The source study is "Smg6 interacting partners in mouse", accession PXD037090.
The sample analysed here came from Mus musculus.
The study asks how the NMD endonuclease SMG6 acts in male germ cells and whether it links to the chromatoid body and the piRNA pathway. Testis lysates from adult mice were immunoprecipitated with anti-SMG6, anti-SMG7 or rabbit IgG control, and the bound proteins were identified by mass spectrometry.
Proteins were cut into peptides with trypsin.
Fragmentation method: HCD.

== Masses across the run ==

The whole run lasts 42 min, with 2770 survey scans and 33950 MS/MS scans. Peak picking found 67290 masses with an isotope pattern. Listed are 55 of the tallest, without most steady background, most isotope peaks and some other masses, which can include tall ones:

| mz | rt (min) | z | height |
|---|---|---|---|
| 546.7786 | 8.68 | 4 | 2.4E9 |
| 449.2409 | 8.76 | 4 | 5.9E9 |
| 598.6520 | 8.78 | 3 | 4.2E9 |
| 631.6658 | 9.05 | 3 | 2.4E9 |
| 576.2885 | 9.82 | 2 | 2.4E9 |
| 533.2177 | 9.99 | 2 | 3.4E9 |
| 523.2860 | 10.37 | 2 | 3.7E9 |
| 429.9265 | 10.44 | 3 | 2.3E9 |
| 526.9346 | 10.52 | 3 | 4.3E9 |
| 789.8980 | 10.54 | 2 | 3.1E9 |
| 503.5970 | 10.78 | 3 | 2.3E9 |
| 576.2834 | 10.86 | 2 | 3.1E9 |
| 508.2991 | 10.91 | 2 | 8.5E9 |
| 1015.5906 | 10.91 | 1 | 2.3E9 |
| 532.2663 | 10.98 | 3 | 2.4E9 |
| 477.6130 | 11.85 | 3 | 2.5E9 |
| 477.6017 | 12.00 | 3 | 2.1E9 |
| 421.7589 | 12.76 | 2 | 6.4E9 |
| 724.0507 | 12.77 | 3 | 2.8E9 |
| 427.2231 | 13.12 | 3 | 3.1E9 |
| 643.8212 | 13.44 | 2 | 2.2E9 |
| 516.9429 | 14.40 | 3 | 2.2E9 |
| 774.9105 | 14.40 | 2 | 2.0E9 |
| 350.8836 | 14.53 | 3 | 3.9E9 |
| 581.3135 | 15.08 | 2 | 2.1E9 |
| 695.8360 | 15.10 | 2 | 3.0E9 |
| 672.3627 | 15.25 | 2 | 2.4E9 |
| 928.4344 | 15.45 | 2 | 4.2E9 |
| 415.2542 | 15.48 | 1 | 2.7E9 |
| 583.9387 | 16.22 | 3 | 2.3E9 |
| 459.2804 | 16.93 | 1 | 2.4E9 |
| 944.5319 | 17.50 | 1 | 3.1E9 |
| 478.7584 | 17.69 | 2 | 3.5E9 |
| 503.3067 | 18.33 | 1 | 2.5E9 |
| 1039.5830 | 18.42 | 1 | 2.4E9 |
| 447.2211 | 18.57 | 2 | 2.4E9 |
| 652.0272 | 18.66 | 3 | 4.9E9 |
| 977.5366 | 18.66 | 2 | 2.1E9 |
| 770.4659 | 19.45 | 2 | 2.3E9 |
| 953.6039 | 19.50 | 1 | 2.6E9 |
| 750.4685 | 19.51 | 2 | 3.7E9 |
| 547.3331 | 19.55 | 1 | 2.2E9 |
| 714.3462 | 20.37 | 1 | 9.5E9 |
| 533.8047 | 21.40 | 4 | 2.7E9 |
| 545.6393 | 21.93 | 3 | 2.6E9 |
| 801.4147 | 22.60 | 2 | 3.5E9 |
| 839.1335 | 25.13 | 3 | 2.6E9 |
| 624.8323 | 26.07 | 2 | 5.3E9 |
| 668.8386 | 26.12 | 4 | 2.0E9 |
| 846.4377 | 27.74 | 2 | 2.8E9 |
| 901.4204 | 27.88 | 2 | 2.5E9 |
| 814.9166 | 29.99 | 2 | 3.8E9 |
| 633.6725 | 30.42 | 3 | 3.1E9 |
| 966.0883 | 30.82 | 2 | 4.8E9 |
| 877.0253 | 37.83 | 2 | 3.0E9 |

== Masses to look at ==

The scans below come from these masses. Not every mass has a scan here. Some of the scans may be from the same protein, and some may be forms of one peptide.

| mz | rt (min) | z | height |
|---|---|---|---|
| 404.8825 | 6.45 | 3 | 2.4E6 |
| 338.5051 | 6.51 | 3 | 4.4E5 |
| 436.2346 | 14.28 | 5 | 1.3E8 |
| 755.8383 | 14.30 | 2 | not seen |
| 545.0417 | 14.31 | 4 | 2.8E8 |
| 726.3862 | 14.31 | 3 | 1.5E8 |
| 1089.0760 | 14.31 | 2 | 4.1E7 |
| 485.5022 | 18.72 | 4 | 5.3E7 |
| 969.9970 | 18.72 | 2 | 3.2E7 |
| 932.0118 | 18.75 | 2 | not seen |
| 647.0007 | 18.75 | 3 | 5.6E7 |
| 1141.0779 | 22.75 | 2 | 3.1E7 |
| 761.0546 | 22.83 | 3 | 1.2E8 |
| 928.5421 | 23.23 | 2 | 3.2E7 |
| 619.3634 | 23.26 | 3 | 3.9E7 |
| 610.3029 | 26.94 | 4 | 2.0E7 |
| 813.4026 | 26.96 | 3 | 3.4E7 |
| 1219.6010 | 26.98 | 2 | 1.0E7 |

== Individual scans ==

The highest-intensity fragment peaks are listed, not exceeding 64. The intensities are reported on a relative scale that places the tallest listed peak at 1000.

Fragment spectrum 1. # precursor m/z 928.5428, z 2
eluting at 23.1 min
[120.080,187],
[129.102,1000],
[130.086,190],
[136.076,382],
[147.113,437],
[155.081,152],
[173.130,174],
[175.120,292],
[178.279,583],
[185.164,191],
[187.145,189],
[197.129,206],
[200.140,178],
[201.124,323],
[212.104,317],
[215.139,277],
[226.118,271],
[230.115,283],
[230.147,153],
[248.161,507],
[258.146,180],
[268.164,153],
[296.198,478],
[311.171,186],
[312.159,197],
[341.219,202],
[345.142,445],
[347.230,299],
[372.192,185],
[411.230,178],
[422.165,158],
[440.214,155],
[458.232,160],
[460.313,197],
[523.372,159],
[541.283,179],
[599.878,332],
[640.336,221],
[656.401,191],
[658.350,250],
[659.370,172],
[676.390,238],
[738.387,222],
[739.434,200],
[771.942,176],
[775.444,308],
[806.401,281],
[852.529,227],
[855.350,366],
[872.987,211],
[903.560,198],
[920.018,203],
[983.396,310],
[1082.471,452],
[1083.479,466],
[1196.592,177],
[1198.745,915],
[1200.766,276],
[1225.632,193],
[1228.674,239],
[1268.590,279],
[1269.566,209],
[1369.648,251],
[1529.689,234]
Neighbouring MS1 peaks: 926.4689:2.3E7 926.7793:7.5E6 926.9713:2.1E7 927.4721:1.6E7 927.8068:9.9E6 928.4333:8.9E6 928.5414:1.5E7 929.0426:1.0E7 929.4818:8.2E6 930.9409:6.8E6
Annotation: {"y1-H2O+": 129.10, "y11+": 1198.75, "y2+": 248.16, "b3-H2O+": 296.20, "int(TQD)": 345.14, "y1+": 147.11, "y11++": 599.88, "b2+": 201.12, "y3+": 347.23, "b6+": 658.35, "y6+": 676.39, "b6-H2O+": 640.34, "precursor-NH3++": 920.02, "y8+": 903.56, "y4+": 460.31, "y1-NH3+": 130.09, "y14++": 771.94, "a2+": 173.13, "y6-NH3+": 659.37, "int(QDPV)": 440.21, "y2-H2O+": 230.15}
Sequences that fit:
1) LSLTQDPVVKVSEIVTK, near certain, 99%
Source protein: Heat shock 70 kDa protein 4L (Hspa4l, P48722)

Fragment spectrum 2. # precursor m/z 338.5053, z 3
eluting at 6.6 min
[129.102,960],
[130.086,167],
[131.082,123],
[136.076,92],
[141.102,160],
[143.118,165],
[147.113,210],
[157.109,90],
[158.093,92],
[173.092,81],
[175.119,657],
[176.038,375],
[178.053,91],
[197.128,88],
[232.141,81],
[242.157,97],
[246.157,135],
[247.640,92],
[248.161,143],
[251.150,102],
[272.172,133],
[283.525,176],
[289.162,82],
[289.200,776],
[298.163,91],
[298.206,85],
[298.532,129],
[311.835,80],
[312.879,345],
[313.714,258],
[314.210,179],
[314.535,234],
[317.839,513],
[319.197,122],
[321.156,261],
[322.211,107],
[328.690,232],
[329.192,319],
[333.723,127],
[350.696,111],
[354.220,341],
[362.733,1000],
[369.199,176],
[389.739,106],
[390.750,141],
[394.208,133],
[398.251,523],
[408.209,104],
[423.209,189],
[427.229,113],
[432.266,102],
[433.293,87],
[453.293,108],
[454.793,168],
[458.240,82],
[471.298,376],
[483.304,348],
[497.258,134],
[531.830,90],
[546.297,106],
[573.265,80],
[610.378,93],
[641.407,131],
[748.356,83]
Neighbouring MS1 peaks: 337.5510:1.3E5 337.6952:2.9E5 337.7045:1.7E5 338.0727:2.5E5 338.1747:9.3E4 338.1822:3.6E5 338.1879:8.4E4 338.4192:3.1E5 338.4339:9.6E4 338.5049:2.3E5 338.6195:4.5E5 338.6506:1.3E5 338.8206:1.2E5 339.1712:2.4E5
Annotation: {"y1+": 175.12, "y7++": 423.21, "a2+": 141.10, "y4+": 546.30, "y1-NH3+": 158.09, "y1-H2O+": 157.11, "y6+": 748.36}
Sequences that fit:
1) APPSDKQDR, very likely, 90%
Source protein: Heat shock 70 kDa protein 4L (Hspa4l, P48722)

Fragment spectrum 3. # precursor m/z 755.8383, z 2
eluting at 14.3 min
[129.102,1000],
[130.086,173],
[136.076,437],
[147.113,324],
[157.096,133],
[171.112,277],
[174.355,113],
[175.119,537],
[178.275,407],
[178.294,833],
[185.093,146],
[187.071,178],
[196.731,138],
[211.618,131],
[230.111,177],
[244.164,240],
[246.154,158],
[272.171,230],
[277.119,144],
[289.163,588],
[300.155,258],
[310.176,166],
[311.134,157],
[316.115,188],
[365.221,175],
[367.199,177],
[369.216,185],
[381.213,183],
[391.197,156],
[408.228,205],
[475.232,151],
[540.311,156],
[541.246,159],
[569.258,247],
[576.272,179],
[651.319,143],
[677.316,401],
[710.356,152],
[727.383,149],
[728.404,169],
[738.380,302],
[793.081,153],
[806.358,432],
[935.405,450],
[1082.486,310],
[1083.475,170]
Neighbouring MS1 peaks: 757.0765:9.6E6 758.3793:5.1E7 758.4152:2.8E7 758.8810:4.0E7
Annotation: {"y2+": 289.16, "y1+": 175.12, "b8+": 935.41, "y7+": 806.36, "y6+": 677.32, "y9+": 1082.49, "b2+": 171.11, "b3+": 300.16, "int(GEE)": 316.12, "b5+": 576.27, "y4+": 475.23}
Sequences that fit:
1) LGEEFEETTADNR, near certain, 99%
Source protein: Fatty acid-binding protein 9 (Fabp9, O08716)

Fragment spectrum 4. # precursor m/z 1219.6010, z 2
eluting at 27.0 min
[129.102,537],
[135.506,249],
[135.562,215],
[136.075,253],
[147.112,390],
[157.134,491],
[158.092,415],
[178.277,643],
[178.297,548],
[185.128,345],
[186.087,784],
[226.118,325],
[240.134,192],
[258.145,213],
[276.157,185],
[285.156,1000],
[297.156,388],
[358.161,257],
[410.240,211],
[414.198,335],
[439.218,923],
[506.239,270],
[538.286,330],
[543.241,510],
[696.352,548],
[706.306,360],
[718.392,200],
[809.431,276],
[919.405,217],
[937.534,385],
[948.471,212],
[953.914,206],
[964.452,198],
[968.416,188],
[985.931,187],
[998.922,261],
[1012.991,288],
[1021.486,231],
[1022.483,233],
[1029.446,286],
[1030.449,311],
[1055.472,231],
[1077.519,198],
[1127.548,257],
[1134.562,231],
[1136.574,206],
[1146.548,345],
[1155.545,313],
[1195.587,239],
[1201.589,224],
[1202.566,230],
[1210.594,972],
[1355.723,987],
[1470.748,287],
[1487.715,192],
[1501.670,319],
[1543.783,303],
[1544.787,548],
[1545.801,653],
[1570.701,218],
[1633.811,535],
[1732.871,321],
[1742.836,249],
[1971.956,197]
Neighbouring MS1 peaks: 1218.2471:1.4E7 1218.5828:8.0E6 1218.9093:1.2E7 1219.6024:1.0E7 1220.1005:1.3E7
Annotation: {"b3+": 285.16, "y11+": 1355.72, "precursor-H2O++": 1210.59, "y3+": 439.22, "b2+": 186.09, "y6+": 696.35, "y1-H2O+": 129.10, "y13+": 1633.81, "b5+": 543.24, "a2+": 158.09, "y1+": 147.11, "y8+": 937.53, "b6+": 706.31, "b19++": 1146.55, "b4+": 414.20, "y4+": 538.29, "y14+": 1732.87, "b12+": 1501.67, "y16++": 1012.99, "y12+": 1470.75, "y7+": 809.43, "int(VEE)": 358.16, "immonium Y": 136.08, "b14+": 1742.84, "y2-H2O+": 258.15, "y15++": 948.47, "y17++": 1077.52, "y2+": 276.16}
Sequences that fit:
1) NAVEEYVYDFRDKLGTVYEK, near certain, 99%
Source protein: Heat shock 70 kDa protein 4L (Hspa4l, P48722)

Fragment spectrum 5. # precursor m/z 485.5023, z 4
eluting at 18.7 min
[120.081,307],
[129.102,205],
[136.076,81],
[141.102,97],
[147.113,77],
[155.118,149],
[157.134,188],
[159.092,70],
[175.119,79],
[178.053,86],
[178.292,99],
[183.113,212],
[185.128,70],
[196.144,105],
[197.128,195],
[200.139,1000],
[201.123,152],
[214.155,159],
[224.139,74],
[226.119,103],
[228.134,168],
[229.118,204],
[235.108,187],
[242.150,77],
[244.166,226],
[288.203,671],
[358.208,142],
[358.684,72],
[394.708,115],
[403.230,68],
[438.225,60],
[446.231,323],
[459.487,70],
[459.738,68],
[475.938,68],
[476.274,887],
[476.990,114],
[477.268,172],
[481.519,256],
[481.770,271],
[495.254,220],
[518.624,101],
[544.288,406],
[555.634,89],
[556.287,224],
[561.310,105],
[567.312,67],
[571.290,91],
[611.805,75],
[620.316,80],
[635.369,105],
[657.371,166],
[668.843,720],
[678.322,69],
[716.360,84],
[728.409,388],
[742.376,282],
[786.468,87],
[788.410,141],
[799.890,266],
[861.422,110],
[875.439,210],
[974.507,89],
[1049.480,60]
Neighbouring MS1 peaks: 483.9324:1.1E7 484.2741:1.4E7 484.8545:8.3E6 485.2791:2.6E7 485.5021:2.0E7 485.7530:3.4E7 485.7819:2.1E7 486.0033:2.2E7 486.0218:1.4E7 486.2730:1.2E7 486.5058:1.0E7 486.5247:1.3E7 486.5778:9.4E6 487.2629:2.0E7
Annotation: {"a2+": 200.14, "y11++": 668.84, "y2+": 288.20, "y11+++": 446.23, "immonium F": 120.08, "y12++": 742.38, "y13++": 799.89, "y9++": 556.29, "y12+++": 495.25, "y7+": 875.44, "int(LD)": 229.12, "b2+": 228.13, "int(LD-CO)": 201.12, "y6+": 788.41, "y6++": 394.71, "int(PQ)": 226.12, "y14+++": 571.29, "y8+": 974.51, "y10++": 620.32, "y1+": 175.12, "y10-NH3++": 611.81, "y3+": 403.23, "y7++": 438.23}
Sequences that fit:
1) NILDFPQHVSPC(cam)KDIR, near certain, 99%
Source protein: Thimet oligopeptidase (Thop1, Q8C1A5)

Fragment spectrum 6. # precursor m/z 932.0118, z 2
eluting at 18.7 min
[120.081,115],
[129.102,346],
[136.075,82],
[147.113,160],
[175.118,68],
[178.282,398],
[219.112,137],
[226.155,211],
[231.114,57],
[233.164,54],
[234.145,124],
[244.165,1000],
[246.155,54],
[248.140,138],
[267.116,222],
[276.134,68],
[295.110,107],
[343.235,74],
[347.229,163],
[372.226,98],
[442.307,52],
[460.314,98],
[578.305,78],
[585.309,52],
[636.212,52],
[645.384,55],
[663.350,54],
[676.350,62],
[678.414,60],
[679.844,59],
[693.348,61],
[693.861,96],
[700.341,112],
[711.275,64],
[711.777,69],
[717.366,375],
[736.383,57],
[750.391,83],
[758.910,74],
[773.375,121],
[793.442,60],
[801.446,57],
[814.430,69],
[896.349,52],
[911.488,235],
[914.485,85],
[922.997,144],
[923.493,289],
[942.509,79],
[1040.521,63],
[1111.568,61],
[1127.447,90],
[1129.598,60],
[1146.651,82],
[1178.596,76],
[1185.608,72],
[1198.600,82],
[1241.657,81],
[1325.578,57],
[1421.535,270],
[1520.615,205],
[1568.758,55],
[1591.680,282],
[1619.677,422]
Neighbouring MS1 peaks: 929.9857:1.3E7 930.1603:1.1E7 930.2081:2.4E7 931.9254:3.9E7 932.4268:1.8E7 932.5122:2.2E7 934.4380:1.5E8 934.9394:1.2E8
Annotation: {"b6+": 717.37, "y1-H2O+": 129.10, "precursor-NH3++": 923.49, "y3+": 347.23, "y1+": 147.11, "precursor-H2O++": 923.00, "a2+": 248.14, "y2+": 234.15, "immonium F": 120.08, "b6-NH3+": 700.34, "y4+": 460.31, "b13-NH3++": 750.39, "y10+": 1146.65, "b8+": 942.51, "b13++": 758.91, "b10+": 1185.61, "b7+": 814.43, "b2+": 276.13, "b12-H2O++": 693.35, "y6+": 678.41, "y7+": 793.44, "b5-NH3+": 585.31, "y4-H2O+": 442.31}
Sequences that fit:
1) QFLGRDPKQDAFLLSK, near certain, 99%
Source protein: Thimet oligopeptidase (Thop1, Q8C1A5)

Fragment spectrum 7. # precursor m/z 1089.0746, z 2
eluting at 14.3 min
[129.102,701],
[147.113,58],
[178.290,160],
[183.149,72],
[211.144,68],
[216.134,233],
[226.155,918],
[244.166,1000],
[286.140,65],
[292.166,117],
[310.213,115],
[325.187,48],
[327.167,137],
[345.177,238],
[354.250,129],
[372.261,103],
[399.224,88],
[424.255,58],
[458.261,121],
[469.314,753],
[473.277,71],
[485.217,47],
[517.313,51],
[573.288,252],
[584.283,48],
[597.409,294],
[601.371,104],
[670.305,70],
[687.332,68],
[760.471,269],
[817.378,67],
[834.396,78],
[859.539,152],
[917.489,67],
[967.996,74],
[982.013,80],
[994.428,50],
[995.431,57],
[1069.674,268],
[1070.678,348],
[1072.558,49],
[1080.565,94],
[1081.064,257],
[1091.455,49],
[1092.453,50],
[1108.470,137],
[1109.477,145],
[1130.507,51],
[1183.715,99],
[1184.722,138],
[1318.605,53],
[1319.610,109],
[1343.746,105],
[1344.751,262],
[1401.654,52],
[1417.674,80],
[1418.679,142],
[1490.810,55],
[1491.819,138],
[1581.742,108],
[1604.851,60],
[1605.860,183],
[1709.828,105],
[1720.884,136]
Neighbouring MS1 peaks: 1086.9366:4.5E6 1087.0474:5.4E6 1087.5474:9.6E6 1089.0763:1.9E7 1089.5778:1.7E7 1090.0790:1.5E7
Annotation: {"y2+": 244.17, "y2-H2O+": 226.16, "y4+": 469.31, "y1-H2O+": 129.10, "y9+ 13C": 1070.68, "y5+": 597.41, "y6+": 760.47, "y9+": 1069.67, "b5+": 573.29, "b3+": 345.18, "b2+": 216.13, "y7+": 859.54, "b9+ 13C": 1109.48, "y10+ 13C": 1184.72, "b3-H2O+": 327.17, "b9+": 1108.47, "y3-H2O+": 354.25, "b4+": 458.26, "int(YK)": 292.17, "int(PIV)": 310.21, "y11+": 1343.75, "int(PIVYK)": 601.37, "y3+": 372.26, "y10+": 1183.72, "precursor-NH3++": 1080.57, "b12+": 1417.67, "b7+": 834.40, "int(PI-CO)": 183.15, "int(PIVY)": 473.28, "b6-NH3+": 670.31, "b6+": 687.33, "int(PI)": 211.14, "b7-NH3+": 817.38, "y13+": 1604.85, "int(NPIV)": 424.26, "y1+": 147.11, "b8+ 13C": 995.43, "y12+": 1490.81, "b11+": 1318.61, "int(YKPK)": 517.31, "b9-NH3+ 13C": 1092.45, "b8+": 994.43, "b9-NH3+": 1091.46, "int(NPI)": 325.19, "int(C(cam)NPI)": 485.22}
Sequences that fit:
1) SKELDNFC(cam)NPIVYKPKPK, near certain, 99%
Source protein: Heat shock 70 kDa protein 4L (Hspa4l, P48722)

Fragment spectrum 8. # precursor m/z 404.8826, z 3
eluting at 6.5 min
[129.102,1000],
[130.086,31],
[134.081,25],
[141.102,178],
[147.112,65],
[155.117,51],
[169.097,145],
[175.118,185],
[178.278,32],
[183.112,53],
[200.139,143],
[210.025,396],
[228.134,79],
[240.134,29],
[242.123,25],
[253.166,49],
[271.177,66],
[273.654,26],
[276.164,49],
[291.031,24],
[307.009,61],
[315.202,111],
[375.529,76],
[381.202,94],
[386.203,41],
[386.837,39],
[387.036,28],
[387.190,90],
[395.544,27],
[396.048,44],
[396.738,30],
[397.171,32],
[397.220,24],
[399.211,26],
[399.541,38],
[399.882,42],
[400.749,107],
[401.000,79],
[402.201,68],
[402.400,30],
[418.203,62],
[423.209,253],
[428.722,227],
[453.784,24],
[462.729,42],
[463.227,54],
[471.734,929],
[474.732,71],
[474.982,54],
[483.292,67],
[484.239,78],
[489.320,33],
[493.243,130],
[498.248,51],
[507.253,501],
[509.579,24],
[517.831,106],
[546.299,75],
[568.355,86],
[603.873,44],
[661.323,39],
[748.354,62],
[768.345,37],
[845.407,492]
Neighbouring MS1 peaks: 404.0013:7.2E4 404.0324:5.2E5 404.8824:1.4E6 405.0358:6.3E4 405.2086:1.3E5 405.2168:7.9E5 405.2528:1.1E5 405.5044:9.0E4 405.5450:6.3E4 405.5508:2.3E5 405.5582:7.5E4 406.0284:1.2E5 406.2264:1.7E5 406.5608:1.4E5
Compared with scan 2, this peptide measures about 199.13 Da heavier. The peaks in common include scan 2's y1+, y4+, y6+ and y7++.
Annotation: {"y8++": 471.73, "y9++": 507.25, "y7+": 845.41, "y7++": 423.21, "y1+": 175.12, "int(AP-CO)": 141.10, "int(AP)": 169.10, "b2+": 200.14, "y10+++": 381.20, "y4+": 546.30, "b3+": 271.18, "y3+": 418.20, "y6+": 748.35, "b2-NH3+": 183.11, "y9-H2O++": 498.25, "b3-H2O+": 253.17, "y8-H2O++": 462.73, "y5+": 661.32, "int(PPSD)": 397.17, "y4++": 273.65}
Sequences that fit:
1) AKAPPSDKQDR, near certain, 99%
Source protein: Heat shock 70 kDa protein 4L (Hspa4l, P48722)

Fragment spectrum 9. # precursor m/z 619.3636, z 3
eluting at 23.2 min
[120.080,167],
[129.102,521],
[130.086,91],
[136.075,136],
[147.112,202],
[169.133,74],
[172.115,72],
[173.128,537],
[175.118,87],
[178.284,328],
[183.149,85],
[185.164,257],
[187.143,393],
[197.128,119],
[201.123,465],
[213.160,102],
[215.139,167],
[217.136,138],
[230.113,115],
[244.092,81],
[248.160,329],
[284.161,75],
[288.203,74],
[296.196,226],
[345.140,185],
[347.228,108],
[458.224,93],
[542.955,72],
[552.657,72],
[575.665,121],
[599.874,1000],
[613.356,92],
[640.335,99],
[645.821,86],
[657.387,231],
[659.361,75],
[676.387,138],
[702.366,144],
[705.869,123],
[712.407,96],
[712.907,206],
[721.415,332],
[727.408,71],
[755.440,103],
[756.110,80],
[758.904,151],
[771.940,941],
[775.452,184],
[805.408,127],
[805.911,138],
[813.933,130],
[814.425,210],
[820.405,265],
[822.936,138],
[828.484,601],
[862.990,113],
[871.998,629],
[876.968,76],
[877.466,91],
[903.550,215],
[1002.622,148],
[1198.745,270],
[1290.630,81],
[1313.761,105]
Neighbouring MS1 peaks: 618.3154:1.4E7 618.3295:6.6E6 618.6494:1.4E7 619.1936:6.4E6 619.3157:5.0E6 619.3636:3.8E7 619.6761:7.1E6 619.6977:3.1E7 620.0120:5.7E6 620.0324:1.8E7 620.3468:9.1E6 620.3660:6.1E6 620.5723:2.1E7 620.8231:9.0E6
Same neutral mass as scan 1, at another charge and at about the same time. Shared peaks include scan 1's y1+, y2+, y3+, y6+, y8+, y11+, y11++ and y14++.
Annotation: {"y11++": 599.87, "y14++": 771.94, "y16++": 872.00, "y15++": 828.48, "a2+": 173.13, "y1-H2O+": 129.10, "b2+": 201.12, "int(LT-CO)": 187.14, "y13++": 721.42, "y2+": 248.16, "y11+": 1198.75, "int(IV-CO)": 185.16, "y12++": 657.39, "b3-H2O+": 296.20, "y8+": 903.55, "y13-NH3++": 712.91, "y1+": 147.11, "int(TQD)": 345.14, "y7+": 775.45, "int(LT)": 215.14, "y9+": 1002.62, "y6+": 676.39, "int(PV)": 197.13, "int(TQ)": 230.11, "y16-H2O++": 862.99, "y3+": 347.23, "y12+": 1313.76, "int(IV)": 213.16, "b6-H2O+": 640.34, "y13-H2O++": 712.41, "int(LTQD)": 458.22, "precursor-H2O+++": 613.36, "y1-NH3+": 130.09, "int(QD)": 244.09, "y6-NH3+": 659.36, "int(PV-CO)": 169.13, "y15+++": 552.66}
Sequences that fit:
1) LSLTQDPVVKVSEIVTK, near certain, 99%
Source protein: Heat shock 70 kDa protein 4L (Hspa4l, P48722)

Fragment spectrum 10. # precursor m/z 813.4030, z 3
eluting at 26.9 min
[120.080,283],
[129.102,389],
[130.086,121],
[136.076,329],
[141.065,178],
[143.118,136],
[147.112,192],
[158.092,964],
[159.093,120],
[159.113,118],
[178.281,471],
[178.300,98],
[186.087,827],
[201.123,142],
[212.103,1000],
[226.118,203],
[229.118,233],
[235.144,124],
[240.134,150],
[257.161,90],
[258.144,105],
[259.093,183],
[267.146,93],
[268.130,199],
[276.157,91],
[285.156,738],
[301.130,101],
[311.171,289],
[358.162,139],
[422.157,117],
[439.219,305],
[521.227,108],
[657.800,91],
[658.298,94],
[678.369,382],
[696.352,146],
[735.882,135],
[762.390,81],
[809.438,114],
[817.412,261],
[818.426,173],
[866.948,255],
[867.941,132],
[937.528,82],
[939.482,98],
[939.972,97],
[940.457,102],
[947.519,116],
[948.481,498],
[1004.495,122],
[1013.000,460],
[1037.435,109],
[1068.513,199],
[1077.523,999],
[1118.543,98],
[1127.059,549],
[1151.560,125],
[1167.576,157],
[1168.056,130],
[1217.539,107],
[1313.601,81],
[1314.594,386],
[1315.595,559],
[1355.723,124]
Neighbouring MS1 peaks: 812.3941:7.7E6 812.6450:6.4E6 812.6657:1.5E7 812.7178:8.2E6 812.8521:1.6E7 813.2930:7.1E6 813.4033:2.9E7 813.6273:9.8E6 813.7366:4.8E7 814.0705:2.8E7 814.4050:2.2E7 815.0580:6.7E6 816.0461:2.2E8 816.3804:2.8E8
The same neutral mass as scan 4, at another charge and at about the same time. Recurring here: scan 4's y3+, y6+, y7+, y8+, y11+, y15++, y16++ and y17++.
Annotation: {"y17++": 1077.52, "a2+": 158.09, "b2+": 186.09, "b3+": 285.16, "y18++": 1127.06, "y15++": 948.48, "y16++": 1013.00, "y1-H2O+": 129.10, "y11++": 678.37, "immonium Y": 136.08, "y3+": 439.22, "immonium F": 120.08, "y13++": 817.41, "y14++": 866.95, "int(VE)": 229.12, "y17-H2O++": 1068.51, "b3-NH3+": 268.13, "y1+": 147.11, "int(EE)": 259.09, "y6+": 696.35, "int(TV)": 201.12, "int(VEE)": 358.16, "y12++": 735.88, "y11+": 1355.72, "y16-NH3++": 1004.50, "y1-NH3+": 130.09, "int(EEY)": 422.16, "y7+": 809.44, "int(VEEY)": 521.23, "y2-H2O+": 258.14, "y15-H2O++": 939.48, "y18-NH3++": 1118.54, "y15-NH3++": 939.97, "b3-H2O+": 267.15, "y2+": 276.16, "a3+": 257.16, "y8+": 937.53}
Sequences that fit:
1) NAVEEYVYDFRDKLGTVYEK, near certain, 99%
Source protein: Heat shock 70 kDa protein 4L (Hspa4l, P48722)

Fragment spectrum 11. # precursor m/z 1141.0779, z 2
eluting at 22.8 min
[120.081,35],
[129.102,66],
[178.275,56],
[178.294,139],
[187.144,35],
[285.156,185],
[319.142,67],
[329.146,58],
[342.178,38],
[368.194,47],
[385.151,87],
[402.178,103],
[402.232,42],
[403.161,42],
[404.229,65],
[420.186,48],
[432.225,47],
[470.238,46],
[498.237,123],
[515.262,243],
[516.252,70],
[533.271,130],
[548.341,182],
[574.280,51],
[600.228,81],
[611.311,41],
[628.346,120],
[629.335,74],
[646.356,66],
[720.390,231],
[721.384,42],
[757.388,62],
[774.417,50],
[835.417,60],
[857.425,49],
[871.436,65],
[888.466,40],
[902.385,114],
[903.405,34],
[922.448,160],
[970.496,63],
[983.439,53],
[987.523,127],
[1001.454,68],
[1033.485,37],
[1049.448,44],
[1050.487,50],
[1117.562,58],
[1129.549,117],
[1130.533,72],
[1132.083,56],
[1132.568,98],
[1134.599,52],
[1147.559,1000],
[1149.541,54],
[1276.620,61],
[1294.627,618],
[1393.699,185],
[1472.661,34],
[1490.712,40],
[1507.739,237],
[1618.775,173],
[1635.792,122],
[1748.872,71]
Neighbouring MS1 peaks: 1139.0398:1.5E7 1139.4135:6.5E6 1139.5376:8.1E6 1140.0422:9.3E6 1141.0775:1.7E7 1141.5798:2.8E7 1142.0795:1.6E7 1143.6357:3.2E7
Annotation: {"y11+": 1147.56, "y12+": 1294.63, "b5-H2O+": 515.26, "y14+": 1507.74, "y7+": 720.39, "b3+": 285.16, "y13+": 1393.70, "y5+": 548.34, "b15+": 1618.78, "y9+": 922.45, "b5+": 533.27, "b9+": 987.52, "y15+": 1635.79, "b6-H2O+": 628.35, "y11-H2O+": 1129.55, "precursor-NH3++": 1132.57, "int(PQSDGD)": 600.23, "b6-NH3+": 629.34, "y11-NH3+": 1130.53, "y16+": 1748.87, "b5-NH3+": 516.25, "int(GNF)": 319.14, "y1-H2O+": 129.10, "b6+": 646.36, "b8-NH3+": 871.44, "a4+": 404.23, "b9-NH3+": 970.50, "b7-NH3+": 757.39, "y12-H2O+": 1276.62, "y8+": 835.42, "b10-NH3+": 1117.56, "precursor-H2O++": 1132.08, "b10+": 1134.60, "y11++": 574.28, "b7+": 774.42, "int(GNFT)": 420.19, "b4+": 432.23, "int(SSKV)": 402.23, "y14-NH3+": 1490.71, "b8+": 888.47, "int(QNV)": 342.18, "y10-NH3+": 1033.49, "immonium F": 120.08}
Sequences that fit:
1) IGNFTIQNVFPQSDGDSSKVK, near certain, 99%
Source protein: Heat shock 70 kDa protein 4L (Hspa4l, P48722)

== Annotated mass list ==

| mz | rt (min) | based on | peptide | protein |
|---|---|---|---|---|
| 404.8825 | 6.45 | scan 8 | AKAPPSDKQDR | Hspa4l |
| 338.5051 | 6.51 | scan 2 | APPSDKQDR | Hspa4l |
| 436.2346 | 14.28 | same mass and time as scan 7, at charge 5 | SKELDNFC(cam)NPIVYKPKPK | Hspa4l |
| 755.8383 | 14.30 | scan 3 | LGEEFEETTADNR | Fabp9 |
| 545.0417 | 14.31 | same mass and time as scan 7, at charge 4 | SKELDNFC(cam)NPIVYKPKPK | Hspa4l |
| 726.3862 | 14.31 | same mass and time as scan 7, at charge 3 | SKELDNFC(cam)NPIVYKPKPK | Hspa4l |
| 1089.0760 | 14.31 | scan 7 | SKELDNFC(cam)NPIVYKPKPK | Hspa4l |
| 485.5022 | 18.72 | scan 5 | NILDFPQHVSPC(cam)KDIR | Thop1 |
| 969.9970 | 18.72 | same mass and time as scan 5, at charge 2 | NILDFPQHVSPC(cam)KDIR | Thop1 |
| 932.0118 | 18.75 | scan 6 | QFLGRDPKQDAFLLSK | Thop1 |
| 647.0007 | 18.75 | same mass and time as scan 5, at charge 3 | NILDFPQHVSPC(cam)KDIR | Thop1 |
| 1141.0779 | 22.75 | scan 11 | IGNFTIQNVFPQSDGDSSKVK | Hspa4l |
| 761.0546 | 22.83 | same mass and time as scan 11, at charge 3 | IGNFTIQNVFPQSDGDSSKVK | Hspa4l |
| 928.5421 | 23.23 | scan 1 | LSLTQDPVVKVSEIVTK | Hspa4l |
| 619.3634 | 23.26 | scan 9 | LSLTQDPVVKVSEIVTK | Hspa4l |
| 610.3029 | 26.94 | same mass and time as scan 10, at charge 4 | NAVEEYVYDFRDKLGTVYEK | Hspa4l |
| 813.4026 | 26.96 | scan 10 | NAVEEYVYDFRDKLGTVYEK | Hspa4l |
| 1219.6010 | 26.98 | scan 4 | NAVEEYVYDFRDKLGTVYEK | Hspa4l |

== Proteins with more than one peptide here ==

- Scans 1, 2, 4, 7, 8, 9, 10 and 11: 6 peptides of Heat shock 70 kDa protein 4L (Hspa4l, P48722). These scans cover residues 459-479, 557-567, 622-641 and 758-792 of its 838 residues.
- Scans 5 and 6: 2 peptides of Thimet oligopeptidase (Thop1, Q8C1A5). These scans cover residues 80-95 and 660-675 of its 687 residues.